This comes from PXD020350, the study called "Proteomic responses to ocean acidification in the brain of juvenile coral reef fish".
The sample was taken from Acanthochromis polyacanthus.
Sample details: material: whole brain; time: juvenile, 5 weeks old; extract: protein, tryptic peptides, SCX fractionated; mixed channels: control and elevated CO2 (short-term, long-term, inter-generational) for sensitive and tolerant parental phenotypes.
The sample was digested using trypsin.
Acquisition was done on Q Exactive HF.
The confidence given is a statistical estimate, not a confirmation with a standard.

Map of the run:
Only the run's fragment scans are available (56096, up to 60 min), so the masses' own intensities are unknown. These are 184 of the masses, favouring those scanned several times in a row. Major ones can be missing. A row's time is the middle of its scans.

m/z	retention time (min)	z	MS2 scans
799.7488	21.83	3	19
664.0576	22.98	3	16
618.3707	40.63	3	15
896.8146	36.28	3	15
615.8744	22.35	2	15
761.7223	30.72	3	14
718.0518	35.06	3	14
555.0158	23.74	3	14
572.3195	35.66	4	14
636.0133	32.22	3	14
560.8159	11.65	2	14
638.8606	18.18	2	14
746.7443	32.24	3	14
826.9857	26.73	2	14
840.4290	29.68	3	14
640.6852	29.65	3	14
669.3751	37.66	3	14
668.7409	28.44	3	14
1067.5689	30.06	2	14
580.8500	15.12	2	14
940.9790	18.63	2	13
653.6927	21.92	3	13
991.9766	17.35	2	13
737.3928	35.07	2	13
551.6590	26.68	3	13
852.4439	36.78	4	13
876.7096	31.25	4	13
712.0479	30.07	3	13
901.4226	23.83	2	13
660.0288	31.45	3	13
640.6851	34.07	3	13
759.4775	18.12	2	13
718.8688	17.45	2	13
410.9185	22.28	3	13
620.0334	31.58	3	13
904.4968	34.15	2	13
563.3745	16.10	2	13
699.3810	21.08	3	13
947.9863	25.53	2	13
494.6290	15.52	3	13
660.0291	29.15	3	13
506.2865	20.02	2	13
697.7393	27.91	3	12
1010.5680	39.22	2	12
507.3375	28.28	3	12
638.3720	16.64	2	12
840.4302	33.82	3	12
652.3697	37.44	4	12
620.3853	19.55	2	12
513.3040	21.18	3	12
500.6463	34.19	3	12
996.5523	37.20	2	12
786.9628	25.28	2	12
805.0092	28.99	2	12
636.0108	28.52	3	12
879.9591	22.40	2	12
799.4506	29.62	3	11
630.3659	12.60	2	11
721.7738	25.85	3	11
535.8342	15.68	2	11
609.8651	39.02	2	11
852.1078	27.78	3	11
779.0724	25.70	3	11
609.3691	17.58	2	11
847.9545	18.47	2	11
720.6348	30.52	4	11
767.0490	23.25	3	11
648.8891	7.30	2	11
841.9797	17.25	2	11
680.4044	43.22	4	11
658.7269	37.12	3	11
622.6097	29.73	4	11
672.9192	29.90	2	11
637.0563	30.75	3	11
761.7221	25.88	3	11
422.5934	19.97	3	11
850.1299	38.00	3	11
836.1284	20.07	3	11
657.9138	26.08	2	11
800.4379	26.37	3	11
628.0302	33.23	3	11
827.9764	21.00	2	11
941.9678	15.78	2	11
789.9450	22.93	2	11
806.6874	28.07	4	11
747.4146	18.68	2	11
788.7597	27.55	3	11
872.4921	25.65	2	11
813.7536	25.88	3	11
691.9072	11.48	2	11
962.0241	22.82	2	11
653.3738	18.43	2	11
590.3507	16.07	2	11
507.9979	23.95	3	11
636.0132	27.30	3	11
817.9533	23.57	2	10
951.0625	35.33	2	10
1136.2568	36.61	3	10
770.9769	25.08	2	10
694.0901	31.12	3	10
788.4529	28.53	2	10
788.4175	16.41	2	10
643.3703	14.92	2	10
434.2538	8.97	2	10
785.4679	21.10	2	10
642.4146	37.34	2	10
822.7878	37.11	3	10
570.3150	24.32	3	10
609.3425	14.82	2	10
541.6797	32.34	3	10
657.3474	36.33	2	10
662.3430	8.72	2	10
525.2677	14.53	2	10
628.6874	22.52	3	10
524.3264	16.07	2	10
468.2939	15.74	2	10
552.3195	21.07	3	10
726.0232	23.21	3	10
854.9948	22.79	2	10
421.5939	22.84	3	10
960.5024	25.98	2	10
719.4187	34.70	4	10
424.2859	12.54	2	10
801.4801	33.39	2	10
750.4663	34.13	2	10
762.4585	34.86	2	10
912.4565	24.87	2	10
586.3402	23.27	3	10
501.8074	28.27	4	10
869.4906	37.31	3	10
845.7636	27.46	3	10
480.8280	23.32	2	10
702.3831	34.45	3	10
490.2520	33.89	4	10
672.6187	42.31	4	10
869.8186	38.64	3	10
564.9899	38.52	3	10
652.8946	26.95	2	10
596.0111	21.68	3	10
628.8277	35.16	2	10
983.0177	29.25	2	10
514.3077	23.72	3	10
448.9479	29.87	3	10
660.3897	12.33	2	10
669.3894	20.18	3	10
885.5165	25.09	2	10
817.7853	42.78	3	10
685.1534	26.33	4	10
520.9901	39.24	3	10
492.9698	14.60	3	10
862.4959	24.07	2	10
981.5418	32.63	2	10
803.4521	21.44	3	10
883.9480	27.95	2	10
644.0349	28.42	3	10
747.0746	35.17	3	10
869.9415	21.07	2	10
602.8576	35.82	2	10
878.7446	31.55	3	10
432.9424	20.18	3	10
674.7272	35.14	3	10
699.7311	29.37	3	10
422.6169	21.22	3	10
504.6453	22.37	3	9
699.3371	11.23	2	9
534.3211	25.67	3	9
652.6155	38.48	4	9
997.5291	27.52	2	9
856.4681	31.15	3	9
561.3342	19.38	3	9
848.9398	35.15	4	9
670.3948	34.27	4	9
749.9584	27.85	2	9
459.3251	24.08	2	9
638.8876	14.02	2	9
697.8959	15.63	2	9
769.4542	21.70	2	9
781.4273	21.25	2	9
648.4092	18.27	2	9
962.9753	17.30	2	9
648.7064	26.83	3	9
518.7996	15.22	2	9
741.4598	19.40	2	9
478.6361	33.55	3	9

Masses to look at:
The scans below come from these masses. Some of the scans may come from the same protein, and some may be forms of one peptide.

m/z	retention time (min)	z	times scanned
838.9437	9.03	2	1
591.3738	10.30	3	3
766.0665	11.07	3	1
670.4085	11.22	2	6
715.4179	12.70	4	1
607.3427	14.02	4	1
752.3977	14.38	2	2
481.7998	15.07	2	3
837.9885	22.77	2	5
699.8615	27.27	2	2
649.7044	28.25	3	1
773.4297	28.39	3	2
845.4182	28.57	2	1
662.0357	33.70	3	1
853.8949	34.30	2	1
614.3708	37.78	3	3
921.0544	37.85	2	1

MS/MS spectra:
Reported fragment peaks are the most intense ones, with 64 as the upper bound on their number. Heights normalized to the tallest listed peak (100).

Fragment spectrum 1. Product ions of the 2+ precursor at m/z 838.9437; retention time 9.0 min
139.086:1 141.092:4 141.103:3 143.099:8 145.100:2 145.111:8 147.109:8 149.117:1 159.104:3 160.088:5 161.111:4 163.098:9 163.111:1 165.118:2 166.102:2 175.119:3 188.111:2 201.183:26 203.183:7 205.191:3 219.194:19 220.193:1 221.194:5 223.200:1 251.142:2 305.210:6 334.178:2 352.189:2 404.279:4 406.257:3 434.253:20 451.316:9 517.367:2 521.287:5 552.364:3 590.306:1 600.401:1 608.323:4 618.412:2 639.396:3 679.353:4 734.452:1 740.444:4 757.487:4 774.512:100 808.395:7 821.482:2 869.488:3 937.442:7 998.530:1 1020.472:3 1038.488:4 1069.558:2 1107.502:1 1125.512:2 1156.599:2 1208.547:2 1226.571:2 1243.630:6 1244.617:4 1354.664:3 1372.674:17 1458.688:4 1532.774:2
Proposed sequence: [+304.2054]-ESSAEETSTK[+304.2054]
Confidence: very high, 99%
Ion assignments:
- 451.32: y1 +K[+304.2054]
- 552.36: y2 +T
- 639.40: y3 +S
- 740.44: y4 +T
- 869.49: y5 +E
- 998.53: y6 +E
- 1069.56: y7 +A
- 1156.60: y8 +S
- 1243.63: y9 +S
- 434.25: b1 +[+304.2054]-E
- 521.29: b2 +S
- 608.32: b3 +S
- 679.35: b4 +A
- 808.40: b5 +E
- 937.44: b6 +E
- 1038.49: b7 +T
- 1125.51: b8 +S
- 1226.57: b9 +T
- 590.31: b3-H2O
- 1020.47: b7-H2O
- 1107.50: b8-H2O
- 1208.55: b9-H2O
- 406.26: a1
- 305.21: intact tag

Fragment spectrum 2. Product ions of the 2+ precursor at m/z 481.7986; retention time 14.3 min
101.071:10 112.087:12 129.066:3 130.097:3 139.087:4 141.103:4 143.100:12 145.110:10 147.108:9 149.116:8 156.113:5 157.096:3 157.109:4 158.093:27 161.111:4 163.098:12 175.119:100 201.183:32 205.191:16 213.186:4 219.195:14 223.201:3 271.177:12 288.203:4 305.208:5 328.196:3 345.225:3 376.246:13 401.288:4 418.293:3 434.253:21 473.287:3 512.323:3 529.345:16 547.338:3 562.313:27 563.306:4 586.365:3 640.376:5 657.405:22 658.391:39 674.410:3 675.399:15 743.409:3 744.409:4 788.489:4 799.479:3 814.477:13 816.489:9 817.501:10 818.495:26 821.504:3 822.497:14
Proposed sequence: unknown

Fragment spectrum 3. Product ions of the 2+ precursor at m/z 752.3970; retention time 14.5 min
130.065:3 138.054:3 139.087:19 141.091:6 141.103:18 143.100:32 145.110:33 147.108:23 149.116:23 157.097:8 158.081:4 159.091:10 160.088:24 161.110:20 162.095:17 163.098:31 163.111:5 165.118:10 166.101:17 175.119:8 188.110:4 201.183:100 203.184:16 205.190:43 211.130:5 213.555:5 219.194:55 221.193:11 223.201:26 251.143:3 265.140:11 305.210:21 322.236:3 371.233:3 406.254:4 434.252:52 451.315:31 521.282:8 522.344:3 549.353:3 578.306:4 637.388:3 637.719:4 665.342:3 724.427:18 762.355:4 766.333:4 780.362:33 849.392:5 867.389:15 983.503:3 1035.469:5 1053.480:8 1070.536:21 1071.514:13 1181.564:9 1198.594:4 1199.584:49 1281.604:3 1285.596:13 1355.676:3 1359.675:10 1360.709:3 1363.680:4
Proposed sequence: [+304.2054]-ESGSDSWK[+304.2054]
Confidence: very high, 99%
Ion assignments:
- 451.32: y1 +K[+304.2054]
- 637.39: y2 +W
- 724.43: y3 +S
- 983.50: y6 +GSD
- 1070.54: y7 +S
- 434.25: b1 +[+304.2054]-E
- 521.28: b2 +S
- 578.31: b3 +G
- 665.34: b4 +S
- 780.36: b5 +D
- 867.39: b6 +S
- 1053.48: b7 +W
- 762.36: b5-H2O
- 849.39: b6-H2O
- 1035.47: b7-H2O
- 406.25: a1
- 159.09: immonium W
- 305.21: intact tag

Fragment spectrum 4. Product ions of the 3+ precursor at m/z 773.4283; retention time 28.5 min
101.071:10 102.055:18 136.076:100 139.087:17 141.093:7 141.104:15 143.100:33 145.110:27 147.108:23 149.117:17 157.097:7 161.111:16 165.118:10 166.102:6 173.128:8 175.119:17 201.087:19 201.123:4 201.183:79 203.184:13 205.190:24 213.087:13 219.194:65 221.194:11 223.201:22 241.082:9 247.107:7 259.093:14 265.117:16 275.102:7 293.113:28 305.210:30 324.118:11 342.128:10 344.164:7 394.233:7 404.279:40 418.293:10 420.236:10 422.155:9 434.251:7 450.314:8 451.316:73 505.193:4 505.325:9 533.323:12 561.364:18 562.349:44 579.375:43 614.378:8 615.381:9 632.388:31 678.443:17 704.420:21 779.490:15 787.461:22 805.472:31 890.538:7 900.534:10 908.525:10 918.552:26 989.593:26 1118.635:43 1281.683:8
Proposed sequence: [+304.2054]-VTQATLAEYEETVQK[+304.2054]
Confidence: very high, 99%
Ion assignments:
- 451.32: y1 +K[+304.2054]
- 579.38: y2 +Q
- 678.44: y3 +V
- 779.49: y4 +T
- 908.53: y5 +E
- 404.28: b1 +[+304.2054]-V
- 505.33: b2 +T
- 704.42: b4 +QA
- 805.47: b5 +T
- 918.55: b6 +L
- 989.59: b7 +A
- 1118.64: b8 +E
- 1281.68: b9 +Y
- 561.36: y2-H2O
- 562.35: y2-NH3
- 615.38: b3-H2O
- 787.46: b5-H2O
- 900.53: b6-H2O
- 173.13: internal TV-CO
- 201.09: internal AE
- 201.12: internal TV
- 241.08: internal EE-H2O
- 259.09: internal EE
- 265.12: internal EY-CO
- 275.10: internal EY-H2O
- 293.11: internal EY
- 422.16: internal EYE
- 101.07: immonium Q
- 102.06: immonium E
- 136.08: immonium Y
- 305.21: intact tag

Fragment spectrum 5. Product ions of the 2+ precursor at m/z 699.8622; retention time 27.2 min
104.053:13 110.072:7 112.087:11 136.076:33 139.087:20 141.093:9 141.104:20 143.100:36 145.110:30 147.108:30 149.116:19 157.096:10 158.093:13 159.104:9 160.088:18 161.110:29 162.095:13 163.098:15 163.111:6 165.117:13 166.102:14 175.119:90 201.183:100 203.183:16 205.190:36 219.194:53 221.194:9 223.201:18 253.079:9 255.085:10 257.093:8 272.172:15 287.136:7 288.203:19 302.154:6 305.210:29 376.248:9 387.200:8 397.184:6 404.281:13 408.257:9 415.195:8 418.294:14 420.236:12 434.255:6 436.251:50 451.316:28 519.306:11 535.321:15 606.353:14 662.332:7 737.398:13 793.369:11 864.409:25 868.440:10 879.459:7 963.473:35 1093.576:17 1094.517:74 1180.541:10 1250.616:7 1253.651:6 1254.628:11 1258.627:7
Proposed sequence: [+304.2054]-MVAMMVQER
Confidence: very high, 99%
Ion assignments:
- 175.12: y1 +R
- 662.33: y5
- 793.37: y6 +M
- 397.18: y6^2
- 864.41: y7 +A
- 963.47: y8 +V
- 436.25: b1 +[+304.2054]-M
- 535.32: b2 +V
- 606.35: b3 +A
- 737.40: b4 +M
- 868.44: b5 +M
- 158.09: y1-NH3
- 287.14: y2-NH3
- 415.20: y3-NH3
- 408.26: a1
- 302.15: internal VAM
- 104.05: immonium M
- 112.09: immonium R-NH3
- 305.21: intact tag

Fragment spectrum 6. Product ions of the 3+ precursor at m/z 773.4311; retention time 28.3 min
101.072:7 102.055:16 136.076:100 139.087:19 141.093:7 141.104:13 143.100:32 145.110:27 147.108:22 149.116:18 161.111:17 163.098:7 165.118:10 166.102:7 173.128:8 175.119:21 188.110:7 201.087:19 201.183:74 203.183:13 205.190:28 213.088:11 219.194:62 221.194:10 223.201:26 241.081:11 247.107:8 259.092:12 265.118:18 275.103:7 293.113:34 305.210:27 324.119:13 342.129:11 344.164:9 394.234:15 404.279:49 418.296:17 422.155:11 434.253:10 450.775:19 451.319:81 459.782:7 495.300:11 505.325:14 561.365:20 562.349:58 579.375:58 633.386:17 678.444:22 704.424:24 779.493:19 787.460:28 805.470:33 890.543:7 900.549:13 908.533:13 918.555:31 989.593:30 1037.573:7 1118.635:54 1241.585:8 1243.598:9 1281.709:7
The same precursor as scan 4 and at about the same time. Shared peaks include that scan's b7, b8, b9, y1, y2, y3, y4 and y5.
Proposed sequence: [+304.2054]-VTQATLAEYEETVQK[+304.2054]
Confidence: very high, 99%
Ion assignments:
- 451.32: y1 +K[+304.2054]
- 579.38: y2 +Q
- 678.44: y3 +V
- 779.49: y4 +T
- 908.53: y5 +E
- 1037.57: y6 +E
- 404.28: b1 +[+304.2054]-V
- 505.33: b2 +T
- 633.39: b3 +Q
- 704.42: b4 +A
- 805.47: b5 +T
- 918.56: b6 +L
- 989.59: b7 +A
- 1118.64: b8 +E
- 1281.71: b9 +Y
- 561.37: y2-H2O
- 562.35: y2-NH3
- 787.46: b5-H2O
- 900.55: b6-H2O
- 201.09: internal AE
- 241.08: internal EE-H2O
- 259.09: internal EE
- 265.12: internal EY-CO
- 275.10: internal EY-H2O
- 293.11: internal EY
- 422.16: internal EYE
- 101.07: immonium Q
- 102.06: immonium E
- 136.08: immonium Y
- 305.21: intact tag

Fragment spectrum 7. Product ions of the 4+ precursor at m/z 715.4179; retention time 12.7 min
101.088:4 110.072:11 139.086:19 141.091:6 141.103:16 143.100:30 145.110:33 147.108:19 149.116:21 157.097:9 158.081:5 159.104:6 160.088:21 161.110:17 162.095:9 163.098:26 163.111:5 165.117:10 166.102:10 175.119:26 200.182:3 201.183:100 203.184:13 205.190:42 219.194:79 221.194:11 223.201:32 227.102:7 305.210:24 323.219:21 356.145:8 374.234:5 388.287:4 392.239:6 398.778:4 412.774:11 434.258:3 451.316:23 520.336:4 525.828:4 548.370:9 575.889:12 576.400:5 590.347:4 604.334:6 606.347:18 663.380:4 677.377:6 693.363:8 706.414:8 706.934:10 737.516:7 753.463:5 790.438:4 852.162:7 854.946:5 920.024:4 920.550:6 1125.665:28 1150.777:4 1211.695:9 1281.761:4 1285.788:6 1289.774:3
Proposed sequence: [+304.2054]-SK[+304.2054]PEESSPEEPAVK[+304.2054]K[+304.2054]
Confidence: high, 90%
Ion assignments:
- 451.32: y1 +K[+304.2054]
- 1150.78: y5
- 575.89: y5^2
- 753.46: y8^2 +PEE
- 392.24: b1 +[+304.2054]-S
- 412.77: b2^2 +K[+304.2054]
- 525.83: b4^2 +PE
- 590.35: b5^2 +E
- 677.38: b7^2 +SS
- 790.44: b9^2 +PE
- 854.95: b10^2 +E
- 305.21: intact tag

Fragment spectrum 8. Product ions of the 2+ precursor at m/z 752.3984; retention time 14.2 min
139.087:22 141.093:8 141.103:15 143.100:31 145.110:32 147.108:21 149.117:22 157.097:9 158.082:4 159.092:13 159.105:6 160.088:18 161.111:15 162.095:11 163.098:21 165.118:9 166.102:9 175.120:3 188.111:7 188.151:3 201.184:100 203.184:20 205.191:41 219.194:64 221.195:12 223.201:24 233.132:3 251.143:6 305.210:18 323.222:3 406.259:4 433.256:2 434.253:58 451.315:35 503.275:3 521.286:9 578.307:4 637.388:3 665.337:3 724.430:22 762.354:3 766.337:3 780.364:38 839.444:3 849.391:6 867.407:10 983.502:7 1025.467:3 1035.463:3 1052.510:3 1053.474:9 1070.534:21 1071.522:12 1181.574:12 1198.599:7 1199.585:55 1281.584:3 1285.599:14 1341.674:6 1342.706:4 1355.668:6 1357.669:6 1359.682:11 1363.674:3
Same precursor as scan 3 and at about the same time. Recurring here: that scan's b5, b6, b7, y1, y2, y3, y6 and y7.
Proposed sequence: [+304.2054]-ESGSDSWK[+304.2054]
Confidence: very high, 99%
Ion assignments:
- 451.32: y1 +K[+304.2054]
- 637.39: y2 +W
- 724.43: y3 +S
- 839.44: y4 +D
- 983.50: y6 +GS
- 1070.53: y7 +S
- 434.25: b1 +[+304.2054]-E
- 521.29: b2 +S
- 578.31: b3 +G
- 665.34: b4 +S
- 780.36: b5 +D
- 867.41: b6 +S
- 1053.47: b7 +W
- 503.28: b2-H2O
- 762.35: b5-H2O
- 849.39: b6-H2O
- 1035.46: b7-H2O
- 406.26: a1
- 159.09: immonium W
- 305.21: intact tag

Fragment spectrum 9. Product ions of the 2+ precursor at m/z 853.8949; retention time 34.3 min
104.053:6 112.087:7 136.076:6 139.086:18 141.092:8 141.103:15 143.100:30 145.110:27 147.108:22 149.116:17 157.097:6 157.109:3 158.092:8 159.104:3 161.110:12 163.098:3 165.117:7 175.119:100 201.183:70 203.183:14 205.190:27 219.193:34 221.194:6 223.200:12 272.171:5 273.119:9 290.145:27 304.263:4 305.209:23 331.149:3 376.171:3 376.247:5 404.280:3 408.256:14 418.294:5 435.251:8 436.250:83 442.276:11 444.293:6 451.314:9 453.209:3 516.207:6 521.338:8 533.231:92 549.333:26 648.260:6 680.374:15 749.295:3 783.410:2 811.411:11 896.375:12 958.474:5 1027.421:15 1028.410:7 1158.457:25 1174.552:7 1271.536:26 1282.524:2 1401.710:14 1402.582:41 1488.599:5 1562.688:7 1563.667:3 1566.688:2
Proposed sequence: [+304.2054]-MIMMFTDGGEDR
Confidence: very high, 99%
Ion assignments:
- 175.12: y1 +R
- 290.15: y2 +D
- 533.23: y5 +GGE
- 648.26: y6 +D
- 749.30: y7 +T
- 896.38: y8 +F
- 1027.42: y9 +M
- 1158.46: y10 +M
- 1271.54: y11 +I
- 436.25: b1 +[+304.2054]-M
- 549.33: b2 +I
- 680.37: b3 +M
- 811.41: b4 +M
- 958.47: b5 +F
- 1174.55: b7 +TD
- 157.11: y1-H2O
- 158.09: y1-NH3
- 273.12: y2-NH3
- 516.21: y5-NH3
- 408.26: a1
- 521.34: a2
- 376.17: internal IMM
- 104.05: immonium M
- 112.09: immonium R-NH3
- 305.21: intact tag

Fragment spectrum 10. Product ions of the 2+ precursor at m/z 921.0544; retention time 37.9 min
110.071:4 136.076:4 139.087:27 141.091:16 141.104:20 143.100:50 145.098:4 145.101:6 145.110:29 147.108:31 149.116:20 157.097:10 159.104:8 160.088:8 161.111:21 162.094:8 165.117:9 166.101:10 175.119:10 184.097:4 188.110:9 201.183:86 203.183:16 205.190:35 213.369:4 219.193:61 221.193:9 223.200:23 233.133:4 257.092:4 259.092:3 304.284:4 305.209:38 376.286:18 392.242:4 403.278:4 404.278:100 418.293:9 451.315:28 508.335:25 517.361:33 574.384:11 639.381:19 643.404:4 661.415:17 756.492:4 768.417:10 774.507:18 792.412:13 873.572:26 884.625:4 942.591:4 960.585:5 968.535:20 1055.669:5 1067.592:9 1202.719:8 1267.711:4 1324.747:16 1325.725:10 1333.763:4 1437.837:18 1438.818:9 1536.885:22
Proposed sequence: [+304.2054]-VLGSLVSLEMGK[+304.2054]
Confidence: very high, 99%
Ion assignments:
- 451.32: y1 +K[+304.2054]
- 508.34: y2 +G
- 639.38: y3 +M
- 768.42: y4 +E
- 968.54: y6 +SL
- 1067.59: y7 +V
- 1267.71: y9 +SL
- 1324.75: y10 +G
- 1437.84: y11 +L
- 404.28: b1 +[+304.2054]-V
- 517.36: b2 +L
- 574.38: b3 +G
- 661.42: b4 +S
- 774.51: b5 +L
- 873.57: b6 +V
- 960.59: b7 +S
- 1202.72: b9 +LE
- 1333.76: b10 +M
- 643.40: b4-H2O
- 756.49: b5-H2O
- 942.59: b7-H2O
- 1055.67: b8-H2O
- 376.29: a1
- 305.21: intact tag

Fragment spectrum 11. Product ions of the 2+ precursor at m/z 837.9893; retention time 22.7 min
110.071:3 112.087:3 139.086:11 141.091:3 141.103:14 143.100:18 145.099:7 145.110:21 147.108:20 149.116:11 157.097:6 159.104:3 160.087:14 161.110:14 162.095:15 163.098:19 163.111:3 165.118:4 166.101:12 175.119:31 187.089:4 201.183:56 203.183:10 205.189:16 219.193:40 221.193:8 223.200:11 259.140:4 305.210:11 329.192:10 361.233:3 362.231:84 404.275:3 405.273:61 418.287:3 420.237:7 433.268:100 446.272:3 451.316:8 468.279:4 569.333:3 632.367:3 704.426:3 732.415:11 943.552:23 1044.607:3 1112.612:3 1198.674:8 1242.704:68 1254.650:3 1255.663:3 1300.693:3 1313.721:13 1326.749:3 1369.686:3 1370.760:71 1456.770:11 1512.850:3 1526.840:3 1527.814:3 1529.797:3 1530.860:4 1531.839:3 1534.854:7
Proposed sequence: [+304.2054]-GAPTTPLTSVAVTR
Confidence: very high, 99%
Ion assignments:
- 175.12: y1 +R
- 446.27: y4 +AVT
- 632.37: y6 +SV
- 943.55: y9 +PLT
- 1044.61: y10 +T
- 1242.70: y12 +PT
- 1313.72: y13 +A
- 362.23: b1 +[+304.2054]-G
- 433.27: b2 +A
- 732.42: b5 +PTT
- 259.14: y2-NH3
- 1112.61: b9-H2O
- 405.27: a2
- 112.09: immonium R-NH3
- 305.21: intact tag

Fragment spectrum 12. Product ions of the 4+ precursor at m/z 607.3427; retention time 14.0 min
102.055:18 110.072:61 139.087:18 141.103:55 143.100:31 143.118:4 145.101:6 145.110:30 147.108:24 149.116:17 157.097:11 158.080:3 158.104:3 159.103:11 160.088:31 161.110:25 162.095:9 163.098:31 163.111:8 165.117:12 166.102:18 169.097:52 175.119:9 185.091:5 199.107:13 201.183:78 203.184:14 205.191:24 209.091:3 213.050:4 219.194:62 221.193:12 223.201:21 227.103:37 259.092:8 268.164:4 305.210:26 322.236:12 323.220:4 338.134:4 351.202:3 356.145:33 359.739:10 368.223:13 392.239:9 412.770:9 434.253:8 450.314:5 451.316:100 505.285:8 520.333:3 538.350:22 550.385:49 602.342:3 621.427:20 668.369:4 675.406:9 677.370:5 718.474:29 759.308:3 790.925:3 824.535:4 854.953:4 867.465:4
Compared with scan 7, the neutral mass is about 432.30 Da lighter. Shared peaks include that scan's b1, b2^2, b7^2, b10^2 and y1. Moved by the same mass, divided by the ion's charge: scan 7's y5 to 718.47 (y4 here), y5^2 to 359.74 (y4^2 here).
Proposed sequence: [+304.2054]-SK[+304.2054]PEESSPEEPAVK[+304.2054]
Confidence: very high, 99%
Ion assignments:
- 451.32: y1 +K[+304.2054]
- 550.39: y2 +V
- 621.43: y3 +A
- 718.47: y4 +P
- 359.74: y4^2
- 392.24: b1 +[+304.2054]-S
- 824.54: b2 +K[+304.2054]
- 412.77: b2^2
- 677.37: b7^2
- 854.95: b10^2 +PEE
- 668.37: b7-H2O^2
- 268.16: internal PAV
- 338.13: internal PEE-H2O
- 356.15: internal PEE
- 102.06: immonium E
- 305.21: intact tag

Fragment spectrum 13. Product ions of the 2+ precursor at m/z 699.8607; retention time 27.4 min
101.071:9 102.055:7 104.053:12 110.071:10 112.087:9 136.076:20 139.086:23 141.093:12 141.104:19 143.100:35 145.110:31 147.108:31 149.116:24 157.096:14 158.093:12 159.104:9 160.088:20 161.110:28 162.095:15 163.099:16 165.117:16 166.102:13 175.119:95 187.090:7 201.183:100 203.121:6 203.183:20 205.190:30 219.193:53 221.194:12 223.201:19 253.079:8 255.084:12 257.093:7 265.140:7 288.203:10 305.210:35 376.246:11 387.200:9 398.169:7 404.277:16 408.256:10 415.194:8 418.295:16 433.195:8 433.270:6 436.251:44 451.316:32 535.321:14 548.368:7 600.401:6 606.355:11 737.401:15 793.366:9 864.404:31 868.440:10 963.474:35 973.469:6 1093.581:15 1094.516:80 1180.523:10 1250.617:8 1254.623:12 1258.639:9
Same precursor as scan 5 and at about the same time. Shared peaks include that scan's b2, b3, b4, b5, y1, y6, y7 and y8.
Proposed sequence: [+304.2054]-MVAMMVQER
Confidence: very high, 99%
Ion assignments:
- 175.12: y1 +R
- 793.37: y6
- 864.40: y7 +A
- 963.47: y8 +V
- 436.25: b1 +[+304.2054]-M
- 535.32: b2 +V
- 606.36: b3 +A
- 737.40: b4 +M
- 868.44: b5 +M
- 158.09: y1-NH3
- 415.19: y3-NH3
- 408.26: a1
- 433.20: internal VAMM
- 101.07: immonium Q
- 102.06: immonium E
- 104.05: immonium M
- 112.09: immonium R-NH3
- 305.21: intact tag

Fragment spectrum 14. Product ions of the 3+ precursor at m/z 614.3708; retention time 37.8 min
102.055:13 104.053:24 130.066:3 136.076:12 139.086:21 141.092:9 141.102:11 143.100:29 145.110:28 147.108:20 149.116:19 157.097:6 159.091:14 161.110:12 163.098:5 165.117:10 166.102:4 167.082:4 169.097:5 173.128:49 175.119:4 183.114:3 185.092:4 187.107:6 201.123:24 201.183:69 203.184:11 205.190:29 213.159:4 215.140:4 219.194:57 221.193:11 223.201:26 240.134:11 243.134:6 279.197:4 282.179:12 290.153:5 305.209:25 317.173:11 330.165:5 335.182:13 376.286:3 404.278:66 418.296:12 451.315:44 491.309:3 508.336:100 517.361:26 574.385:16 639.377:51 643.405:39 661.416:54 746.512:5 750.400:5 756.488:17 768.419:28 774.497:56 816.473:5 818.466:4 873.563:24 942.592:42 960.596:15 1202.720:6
Same neutral mass as scan 10, at another charge and at about the same time. Shared peaks include that scan's b5, b6, b7, b9, y1, y2, y3 and y4.
Proposed sequence: [+304.2054]-VLGSLVSLEMGK[+304.2054]
Confidence: very high, 99%
Ion assignments:
- 451.32: y1 +K[+304.2054]
- 508.34: y2 +G
- 639.38: y3 +M
- 768.42: y4 +E
- 404.28: b1 +[+304.2054]-V
- 517.36: b2 +L
- 574.39: b3 +G
- 661.42: b4 +S
- 774.50: b5 +L
- 873.56: b6 +V
- 960.60: b7 +S
- 1202.72: b9 +LE
- 491.31: y2-NH3
- 750.40: y4-H2O
- 643.41: b4-H2O
- 756.49: b5-H2O
- 942.59: b7-H2O
- 376.29: a1
- 169.10: internal VS-H2O
- 173.13: internal SL-CO
- 183.11: internal SL-H2O
- 187.11: internal VS
- 201.12: internal SL
- 213.16: internal LV
- 243.13: internal LE
- 330.17: internal SLE
- 102.06: immonium E
- 104.05: immonium M
- 305.21: intact tag

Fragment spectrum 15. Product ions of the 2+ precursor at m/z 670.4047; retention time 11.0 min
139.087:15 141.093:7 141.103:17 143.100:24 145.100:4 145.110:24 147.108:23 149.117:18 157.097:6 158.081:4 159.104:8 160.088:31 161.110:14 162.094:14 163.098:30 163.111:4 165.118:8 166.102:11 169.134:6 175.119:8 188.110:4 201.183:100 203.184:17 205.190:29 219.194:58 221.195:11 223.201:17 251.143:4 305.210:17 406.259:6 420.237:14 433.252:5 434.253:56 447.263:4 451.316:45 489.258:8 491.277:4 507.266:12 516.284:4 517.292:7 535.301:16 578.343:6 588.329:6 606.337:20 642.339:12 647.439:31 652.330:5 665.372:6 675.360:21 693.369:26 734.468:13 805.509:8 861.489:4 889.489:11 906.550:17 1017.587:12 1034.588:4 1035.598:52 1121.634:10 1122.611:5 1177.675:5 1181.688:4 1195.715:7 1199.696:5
Proposed sequence: [+304.2054]-ETASPVK[+304.2054]
Confidence: very high, 99%
Ion assignments:
- 451.32: y1 +K[+304.2054]
- 647.44: y3 +PV
- 734.47: y4 +S
- 805.51: y5 +A
- 906.55: y6 +T
- 434.25: b1 +[+304.2054]-E
- 535.30: b2 +T
- 606.34: b3 +A
- 693.37: b4 +S
- 889.49: b6 +PV
- 517.29: b2-H2O
- 588.33: b3-H2O
- 675.36: b4-H2O
- 406.26: a1
- 578.34: a3
- 665.37: a4
- 861.49: a6
- 305.21: intact tag

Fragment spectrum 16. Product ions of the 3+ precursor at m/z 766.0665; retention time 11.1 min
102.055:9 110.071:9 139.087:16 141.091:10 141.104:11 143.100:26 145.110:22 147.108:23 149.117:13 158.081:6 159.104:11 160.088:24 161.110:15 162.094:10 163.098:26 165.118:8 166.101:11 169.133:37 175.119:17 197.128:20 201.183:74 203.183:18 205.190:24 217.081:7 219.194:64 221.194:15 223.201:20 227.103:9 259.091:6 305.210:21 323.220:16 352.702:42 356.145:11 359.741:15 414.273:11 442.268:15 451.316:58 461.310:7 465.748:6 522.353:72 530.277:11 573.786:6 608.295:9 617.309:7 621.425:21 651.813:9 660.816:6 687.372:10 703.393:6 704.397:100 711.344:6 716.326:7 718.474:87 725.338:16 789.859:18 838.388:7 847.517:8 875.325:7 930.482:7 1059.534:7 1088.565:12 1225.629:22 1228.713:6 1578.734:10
Proposed sequence: [+304.2054]-RQDPEESSSEEPVAK[+304.2054]
Confidence: very high, 99%
Ion assignments:
- 451.32: y1 +K[+304.2054]
- 522.35: y2 +A
- 621.43: y3 +V
- 718.47: y4 +P
- 359.74: y4^2
- 847.52: y5 +E
- 461.31: b1 +[+304.2054]-R
- 704.40: b3 +QD
- 352.70: b3^2
- 465.75: b5^2 +PE
- 1059.53: b6 +E
- 573.79: b7^2 +S
- 660.82: b9^2 +SS
- 725.34: b10^2 +E
- 789.86: b11^2 +E
- 838.39: b12^2 +P
- 687.37: b3-NH3
- 608.30: b8-H2O^2
- 651.81: b9-H2O^2
- 169.13: internal PV-CO
- 197.13: internal PV
- 217.08: internal ES
- 227.10: internal PE
- 259.09: internal EE
- 356.15: internal PEE
- 102.06: immonium E
- 305.21: intact tag

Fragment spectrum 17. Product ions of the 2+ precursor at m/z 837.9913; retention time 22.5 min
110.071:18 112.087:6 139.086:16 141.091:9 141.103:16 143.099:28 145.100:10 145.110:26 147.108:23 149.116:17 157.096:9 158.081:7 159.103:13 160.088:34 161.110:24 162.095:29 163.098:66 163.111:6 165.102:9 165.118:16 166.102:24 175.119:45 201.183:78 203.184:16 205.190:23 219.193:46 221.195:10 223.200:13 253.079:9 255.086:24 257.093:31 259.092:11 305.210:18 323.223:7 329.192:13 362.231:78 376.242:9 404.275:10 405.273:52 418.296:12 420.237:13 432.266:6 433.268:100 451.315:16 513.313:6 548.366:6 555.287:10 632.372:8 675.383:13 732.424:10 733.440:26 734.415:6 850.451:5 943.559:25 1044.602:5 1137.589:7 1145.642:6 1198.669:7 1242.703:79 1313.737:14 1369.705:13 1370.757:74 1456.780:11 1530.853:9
The same precursor as scan 11 and at about the same time. Shared peaks include that scan's b2, b5, y1, y6, y9, y10, y12 and y13.
Proposed sequence: [+304.2054]-GAPTTPLTSVAVTR
Confidence: very high, 99%
Ion assignments:
- 175.12: y1 +R
- 632.37: y6
- 943.56: y9 +PLT
- 1044.60: y10 +T
- 1145.64: y11 +T
- 1242.70: y12 +P
- 1313.74: y13 +A
- 362.23: b1 +[+304.2054]-G
- 433.27: b2 +A
- 732.42: b5 +PTT
- 405.27: a2
- 112.09: immonium R-NH3
- 305.21: intact tag

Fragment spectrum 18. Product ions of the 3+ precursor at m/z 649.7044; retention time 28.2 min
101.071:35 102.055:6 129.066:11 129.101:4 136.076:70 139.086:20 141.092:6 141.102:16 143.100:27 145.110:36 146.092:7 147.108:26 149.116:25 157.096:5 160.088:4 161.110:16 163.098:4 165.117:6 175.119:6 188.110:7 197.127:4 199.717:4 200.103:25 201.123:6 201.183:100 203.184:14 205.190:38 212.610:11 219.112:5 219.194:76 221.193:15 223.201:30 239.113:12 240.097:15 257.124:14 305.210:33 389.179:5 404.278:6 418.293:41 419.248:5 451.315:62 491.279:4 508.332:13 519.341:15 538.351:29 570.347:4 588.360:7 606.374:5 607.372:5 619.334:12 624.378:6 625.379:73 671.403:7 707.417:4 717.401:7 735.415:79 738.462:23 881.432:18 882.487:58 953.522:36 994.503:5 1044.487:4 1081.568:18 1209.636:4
Proposed sequence: [+304.2054]-LTSEFAQQLSSK[+304.2054]
Confidence: very high, 99%
Ion assignments:
- 451.32: y1 +K[+304.2054]
- 538.35: y2 +S
- 625.38: y3 +S
- 738.46: y4 +L
- 418.29: b1 +[+304.2054]-L
- 519.34: b2 +T
- 606.37: b3 +S
- 735.42: b4 +E
- 882.49: b5 +F
- 953.52: b6 +A
- 1081.57: b7 +Q
- 1209.64: b8 +Q
- 607.37: y3-H2O
- 588.36: b3-H2O
- 717.40: b4-H2O
- 707.42: a4
- 101.07: immonium Q
- 102.06: immonium E
- 305.21: intact tag

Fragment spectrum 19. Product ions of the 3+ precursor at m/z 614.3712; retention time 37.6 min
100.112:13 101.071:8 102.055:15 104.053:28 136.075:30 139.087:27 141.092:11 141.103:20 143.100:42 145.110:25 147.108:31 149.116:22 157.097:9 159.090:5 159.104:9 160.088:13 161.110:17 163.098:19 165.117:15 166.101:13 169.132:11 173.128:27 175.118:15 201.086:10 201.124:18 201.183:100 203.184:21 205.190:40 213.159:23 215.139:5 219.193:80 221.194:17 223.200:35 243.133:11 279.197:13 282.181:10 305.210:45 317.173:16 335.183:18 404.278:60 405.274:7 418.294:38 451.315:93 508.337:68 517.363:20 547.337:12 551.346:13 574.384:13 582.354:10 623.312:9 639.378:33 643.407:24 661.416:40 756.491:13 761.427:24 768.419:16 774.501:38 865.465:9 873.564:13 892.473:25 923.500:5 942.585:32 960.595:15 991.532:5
Same precursor as scan 14 and at about the same time. The peaks in common include that scan's b4, b5, b6, b7, y1, y2, y3 and y4.
Proposed sequence: [+304.2054]-VLGSLVSLEMGK[+304.2054]
Confidence: very high, 99%
Ion assignments:
- 451.32: y1 +K[+304.2054]
- 508.34: y2 +G
- 639.38: y3 +M
- 768.42: y4 +E
- 404.28: b1 +[+304.2054]-V
- 517.36: b2 +L
- 574.38: b3 +G
- 661.42: b4 +S
- 774.50: b5 +L
- 873.56: b6 +V
- 960.60: b7 +S
- 643.41: b4-H2O
- 756.49: b5-H2O
- 942.59: b7-H2O
- 102.06: immonium E
- 104.05: immonium M
- 305.21: intact tag

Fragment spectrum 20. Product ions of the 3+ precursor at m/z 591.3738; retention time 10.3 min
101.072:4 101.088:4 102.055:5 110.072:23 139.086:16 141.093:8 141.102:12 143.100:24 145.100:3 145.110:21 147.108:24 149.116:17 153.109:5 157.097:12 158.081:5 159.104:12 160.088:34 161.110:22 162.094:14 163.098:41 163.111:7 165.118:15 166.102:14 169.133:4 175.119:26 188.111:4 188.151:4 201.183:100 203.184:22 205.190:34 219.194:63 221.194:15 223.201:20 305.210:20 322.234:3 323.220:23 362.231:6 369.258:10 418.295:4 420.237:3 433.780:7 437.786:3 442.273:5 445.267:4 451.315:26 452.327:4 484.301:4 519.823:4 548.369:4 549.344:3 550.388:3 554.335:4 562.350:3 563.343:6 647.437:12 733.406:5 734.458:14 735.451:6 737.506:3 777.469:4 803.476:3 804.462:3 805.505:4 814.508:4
Compared with scan 15, the neutral mass is about 432.30 Da heavier. Recurring here: that scan's y1, y3, y4 and y5.
Proposed sequence: [+304.2054]-K[+304.2054]ETASPVK[+304.2054]
Confidence: high, 90%
Ion assignments:
- 451.32: y1 +K[+304.2054]
- 550.39: y2 +V
- 647.44: y3 +P
- 734.46: y4 +S
- 805.51: y5 +A
- 737.51: b1 +[+304.2054]-K[+304.2054]
- 369.26: b1^2
- 433.78: b2^2 +E
- 484.30: b3^2 +T
- 519.82: b4^2 +A
- 563.34: b5^2 +S
- 445.27: y6-NH3^2
- 554.34: b5-H2O^2
- 102.06: immonium E
- 305.21: intact tag

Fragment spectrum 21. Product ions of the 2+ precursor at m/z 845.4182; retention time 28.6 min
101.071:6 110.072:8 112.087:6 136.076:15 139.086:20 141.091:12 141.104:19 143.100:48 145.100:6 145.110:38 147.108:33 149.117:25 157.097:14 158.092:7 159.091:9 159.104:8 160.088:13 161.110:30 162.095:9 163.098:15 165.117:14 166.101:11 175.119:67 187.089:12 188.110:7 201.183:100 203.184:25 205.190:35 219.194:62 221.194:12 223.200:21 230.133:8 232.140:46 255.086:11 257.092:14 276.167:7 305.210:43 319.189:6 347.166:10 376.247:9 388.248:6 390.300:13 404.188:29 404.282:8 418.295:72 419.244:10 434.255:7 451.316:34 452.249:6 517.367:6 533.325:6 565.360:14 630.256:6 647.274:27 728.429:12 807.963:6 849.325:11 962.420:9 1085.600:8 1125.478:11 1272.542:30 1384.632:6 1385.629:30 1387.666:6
Proposed sequence: [+304.2054]-IFYISDQDNDR
Confidence: very high, 99%
Ion assignments:
- 175.12: y1 +R
- 404.19: y3 +ND
- 647.27: y5 +QD
- 849.33: y7 +SD
- 962.42: y8 +I
- 1125.48: y9 +Y
- 1272.54: y10 +F
- 418.30: b1 +[+304.2054]-I
- 565.36: b2 +F
- 728.43: b3 +Y
- 158.09: y1-NH3
- 630.26: y5-NH3
- 390.30: a1
- 101.07: immonium Q
- 112.09: immonium R-NH3
- 136.08: immonium Y
- 305.21: intact tag

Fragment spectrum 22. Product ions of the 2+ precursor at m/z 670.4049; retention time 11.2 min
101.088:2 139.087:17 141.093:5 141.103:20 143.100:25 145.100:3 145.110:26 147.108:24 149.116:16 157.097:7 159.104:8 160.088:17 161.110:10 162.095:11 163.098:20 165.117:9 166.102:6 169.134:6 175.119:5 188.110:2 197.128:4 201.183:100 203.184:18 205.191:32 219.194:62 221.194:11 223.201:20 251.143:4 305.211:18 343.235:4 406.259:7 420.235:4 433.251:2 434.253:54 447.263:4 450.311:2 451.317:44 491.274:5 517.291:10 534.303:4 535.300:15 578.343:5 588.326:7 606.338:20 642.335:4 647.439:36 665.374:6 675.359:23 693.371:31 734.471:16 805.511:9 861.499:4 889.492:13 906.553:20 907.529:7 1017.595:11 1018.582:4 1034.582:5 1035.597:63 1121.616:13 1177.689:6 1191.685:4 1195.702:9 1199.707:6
Same precursor as scan 15 and at about the same time. Recurring here: that scan's b3, b4, b6, y1, y3, y4, y5 and y6.
Proposed sequence: [+304.2054]-ETASPVK[+304.2054]
Confidence: very high, 99%
Ion assignments:
- 451.32: y1 +K[+304.2054]
- 647.44: y3 +PV
- 734.47: y4 +S
- 805.51: y5 +A
- 906.55: y6 +T
- 434.25: b1 +[+304.2054]-E
- 535.30: b2 +T
- 606.34: b3 +A
- 693.37: b4 +S
- 889.49: b6 +PV
- 517.29: b2-H2O
- 588.33: b3-H2O
- 675.36: b4-H2O
- 406.26: a1
- 578.34: a3
- 665.37: a4
- 861.50: a6
- 305.21: intact tag

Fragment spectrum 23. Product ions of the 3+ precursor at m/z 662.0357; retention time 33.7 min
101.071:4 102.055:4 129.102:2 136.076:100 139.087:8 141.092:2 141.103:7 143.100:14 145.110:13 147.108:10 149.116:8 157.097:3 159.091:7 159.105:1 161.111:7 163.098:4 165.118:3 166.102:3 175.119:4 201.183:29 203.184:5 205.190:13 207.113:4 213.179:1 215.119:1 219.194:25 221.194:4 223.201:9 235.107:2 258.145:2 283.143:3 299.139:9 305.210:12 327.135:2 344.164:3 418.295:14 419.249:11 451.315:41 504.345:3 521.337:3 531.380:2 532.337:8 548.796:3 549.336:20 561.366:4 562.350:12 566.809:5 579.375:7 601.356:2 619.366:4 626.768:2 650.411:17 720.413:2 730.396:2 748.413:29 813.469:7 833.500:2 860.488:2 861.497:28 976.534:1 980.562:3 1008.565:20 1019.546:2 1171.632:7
Proposed sequence: [+304.2054]-NISELFYYAQK[+304.2054]
Confidence: very high, 99%
Ion assignments:
- 451.32: y1 +K[+304.2054]
- 579.38: y2 +Q
- 650.41: y3 +A
- 813.47: y4 +Y
- 976.53: y5 +Y
- 419.25: b1 +[+304.2054]-N
- 532.34: b2 +I
- 619.37: b3 +S
- 748.41: b4 +E
- 861.50: b5 +L
- 1008.57: b6 +F
- 1171.63: b7 +Y
- 561.37: y2-H2O
- 562.35: y2-NH3
- 601.36: b3-H2O
- 730.40: b4-H2O
- 504.35: a2
- 720.41: a4
- 833.50: a5
- 980.56: a6
- 207.11: internal YA-CO
- 235.11: internal YA
- 299.14: internal YY-CO
- 327.14: internal YY
- 101.07: immonium Q
- 102.06: immonium E
- 136.08: immonium Y
- 305.21: intact tag

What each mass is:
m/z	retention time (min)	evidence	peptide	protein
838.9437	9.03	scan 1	[+304.2054]-ESSAEETSTK[+304.2054]	Heterochromatin protein 1-binding protein 3 (A0A3Q1EXL8)
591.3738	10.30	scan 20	[+304.2054]-K[+304.2054]ETASPVK[+304.2054]	Heterochromatin protein 1-binding protein 3 (A0A3Q1EXL8)
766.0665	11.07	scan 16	[+304.2054]-RQDPEESSSEEPVAK[+304.2054]	Heterochromatin protein 1-binding protein 3 (A0A3Q1EXL8)
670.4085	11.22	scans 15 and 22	[+304.2054]-ETASPVK[+304.2054]	Heterochromatin protein 1-binding protein 3 (A0A3Q1EXL8)
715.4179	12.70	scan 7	[+304.2054]-SK[+304.2054]PEESSPEEPAVK[+304.2054]K[+304.2054]	Heterochromatin protein 1-binding protein 3 (A0A3Q1EXL8)
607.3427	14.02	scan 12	[+304.2054]-SK[+304.2054]PEESSPEEPAVK[+304.2054]	Heterochromatin protein 1-binding protein 3 (A0A3Q1EXL8)
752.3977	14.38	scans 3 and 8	[+304.2054]-ESGSDSWK[+304.2054]	aldehyde dehydrogenase (NAD(+)) (A0A3Q1GXP3)
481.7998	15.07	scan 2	unassigned	-
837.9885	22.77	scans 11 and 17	[+304.2054]-GAPTTPLTSVAVTR	aldehyde dehydrogenase (NAD(+)) (A0A3Q1GXP3)
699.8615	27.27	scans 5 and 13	[+304.2054]-MVAMMVQER	aldehyde dehydrogenase (NAD(+)) (A0A3Q1GXP3)
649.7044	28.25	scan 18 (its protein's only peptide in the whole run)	[+304.2054]-LTSEFAQQLSSK[+304.2054]	Glutathione S-transferase LANCL1 (A0A3Q1HFM4) (rests on one peptide)
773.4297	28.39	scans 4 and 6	[+304.2054]-VTQATLAEYEETVQK[+304.2054]	aldehyde dehydrogenase (NAD(+)) (A0A3Q1GXP3)
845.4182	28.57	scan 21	[+304.2054]-IFYISDQDNDR	Mitochondrial Rho GTPase (A0A3Q1GJJ1)
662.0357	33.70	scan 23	[+304.2054]-NISELFYYAQK[+304.2054]	Mitochondrial Rho GTPase (A0A3Q1GJJ1)
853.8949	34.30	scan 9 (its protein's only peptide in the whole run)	[+304.2054]-MIMMFTDGGEDR	Calcium channel, voltage-dependent, alpha 2/delta subunit 2a (A0A3Q1GWM9) (rests on one peptide)
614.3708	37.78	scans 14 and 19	[+304.2054]-VLGSLVSLEMGK[+304.2054]	aldehyde dehydrogenase (NAD(+)) (A0A3Q1GXP3)
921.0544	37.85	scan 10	[+304.2054]-VLGSLVSLEMGK[+304.2054]	aldehyde dehydrogenase (NAD(+)) (A0A3Q1GXP3)

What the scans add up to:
- Scans 1, 7, 12, 15, 16, 20 and 22: 6 peptides of Heterochromatin protein 1-binding protein 3 (A0A3Q1EXL8). These scans cover residues 530-537, 570-579, 588-602 and 610-624 of its 642 residues.
- Scans 3, 4, 5, 6, 8, 10, 11, 13, 14, 17 and 19: 5 peptides of aldehyde dehydrogenase (NAD(+)) (A0A3Q1GXP3). These scans cover residues 59-73, 106-117, 198-211, 260-268 and 405-412 of its 437 residues.
- Scans 21 and 23: 2 peptides of Mitochondrial Rho GTPase (A0A3Q1GJJ1). These scans cover residues 144-154 and 182-192 of its 581 residues.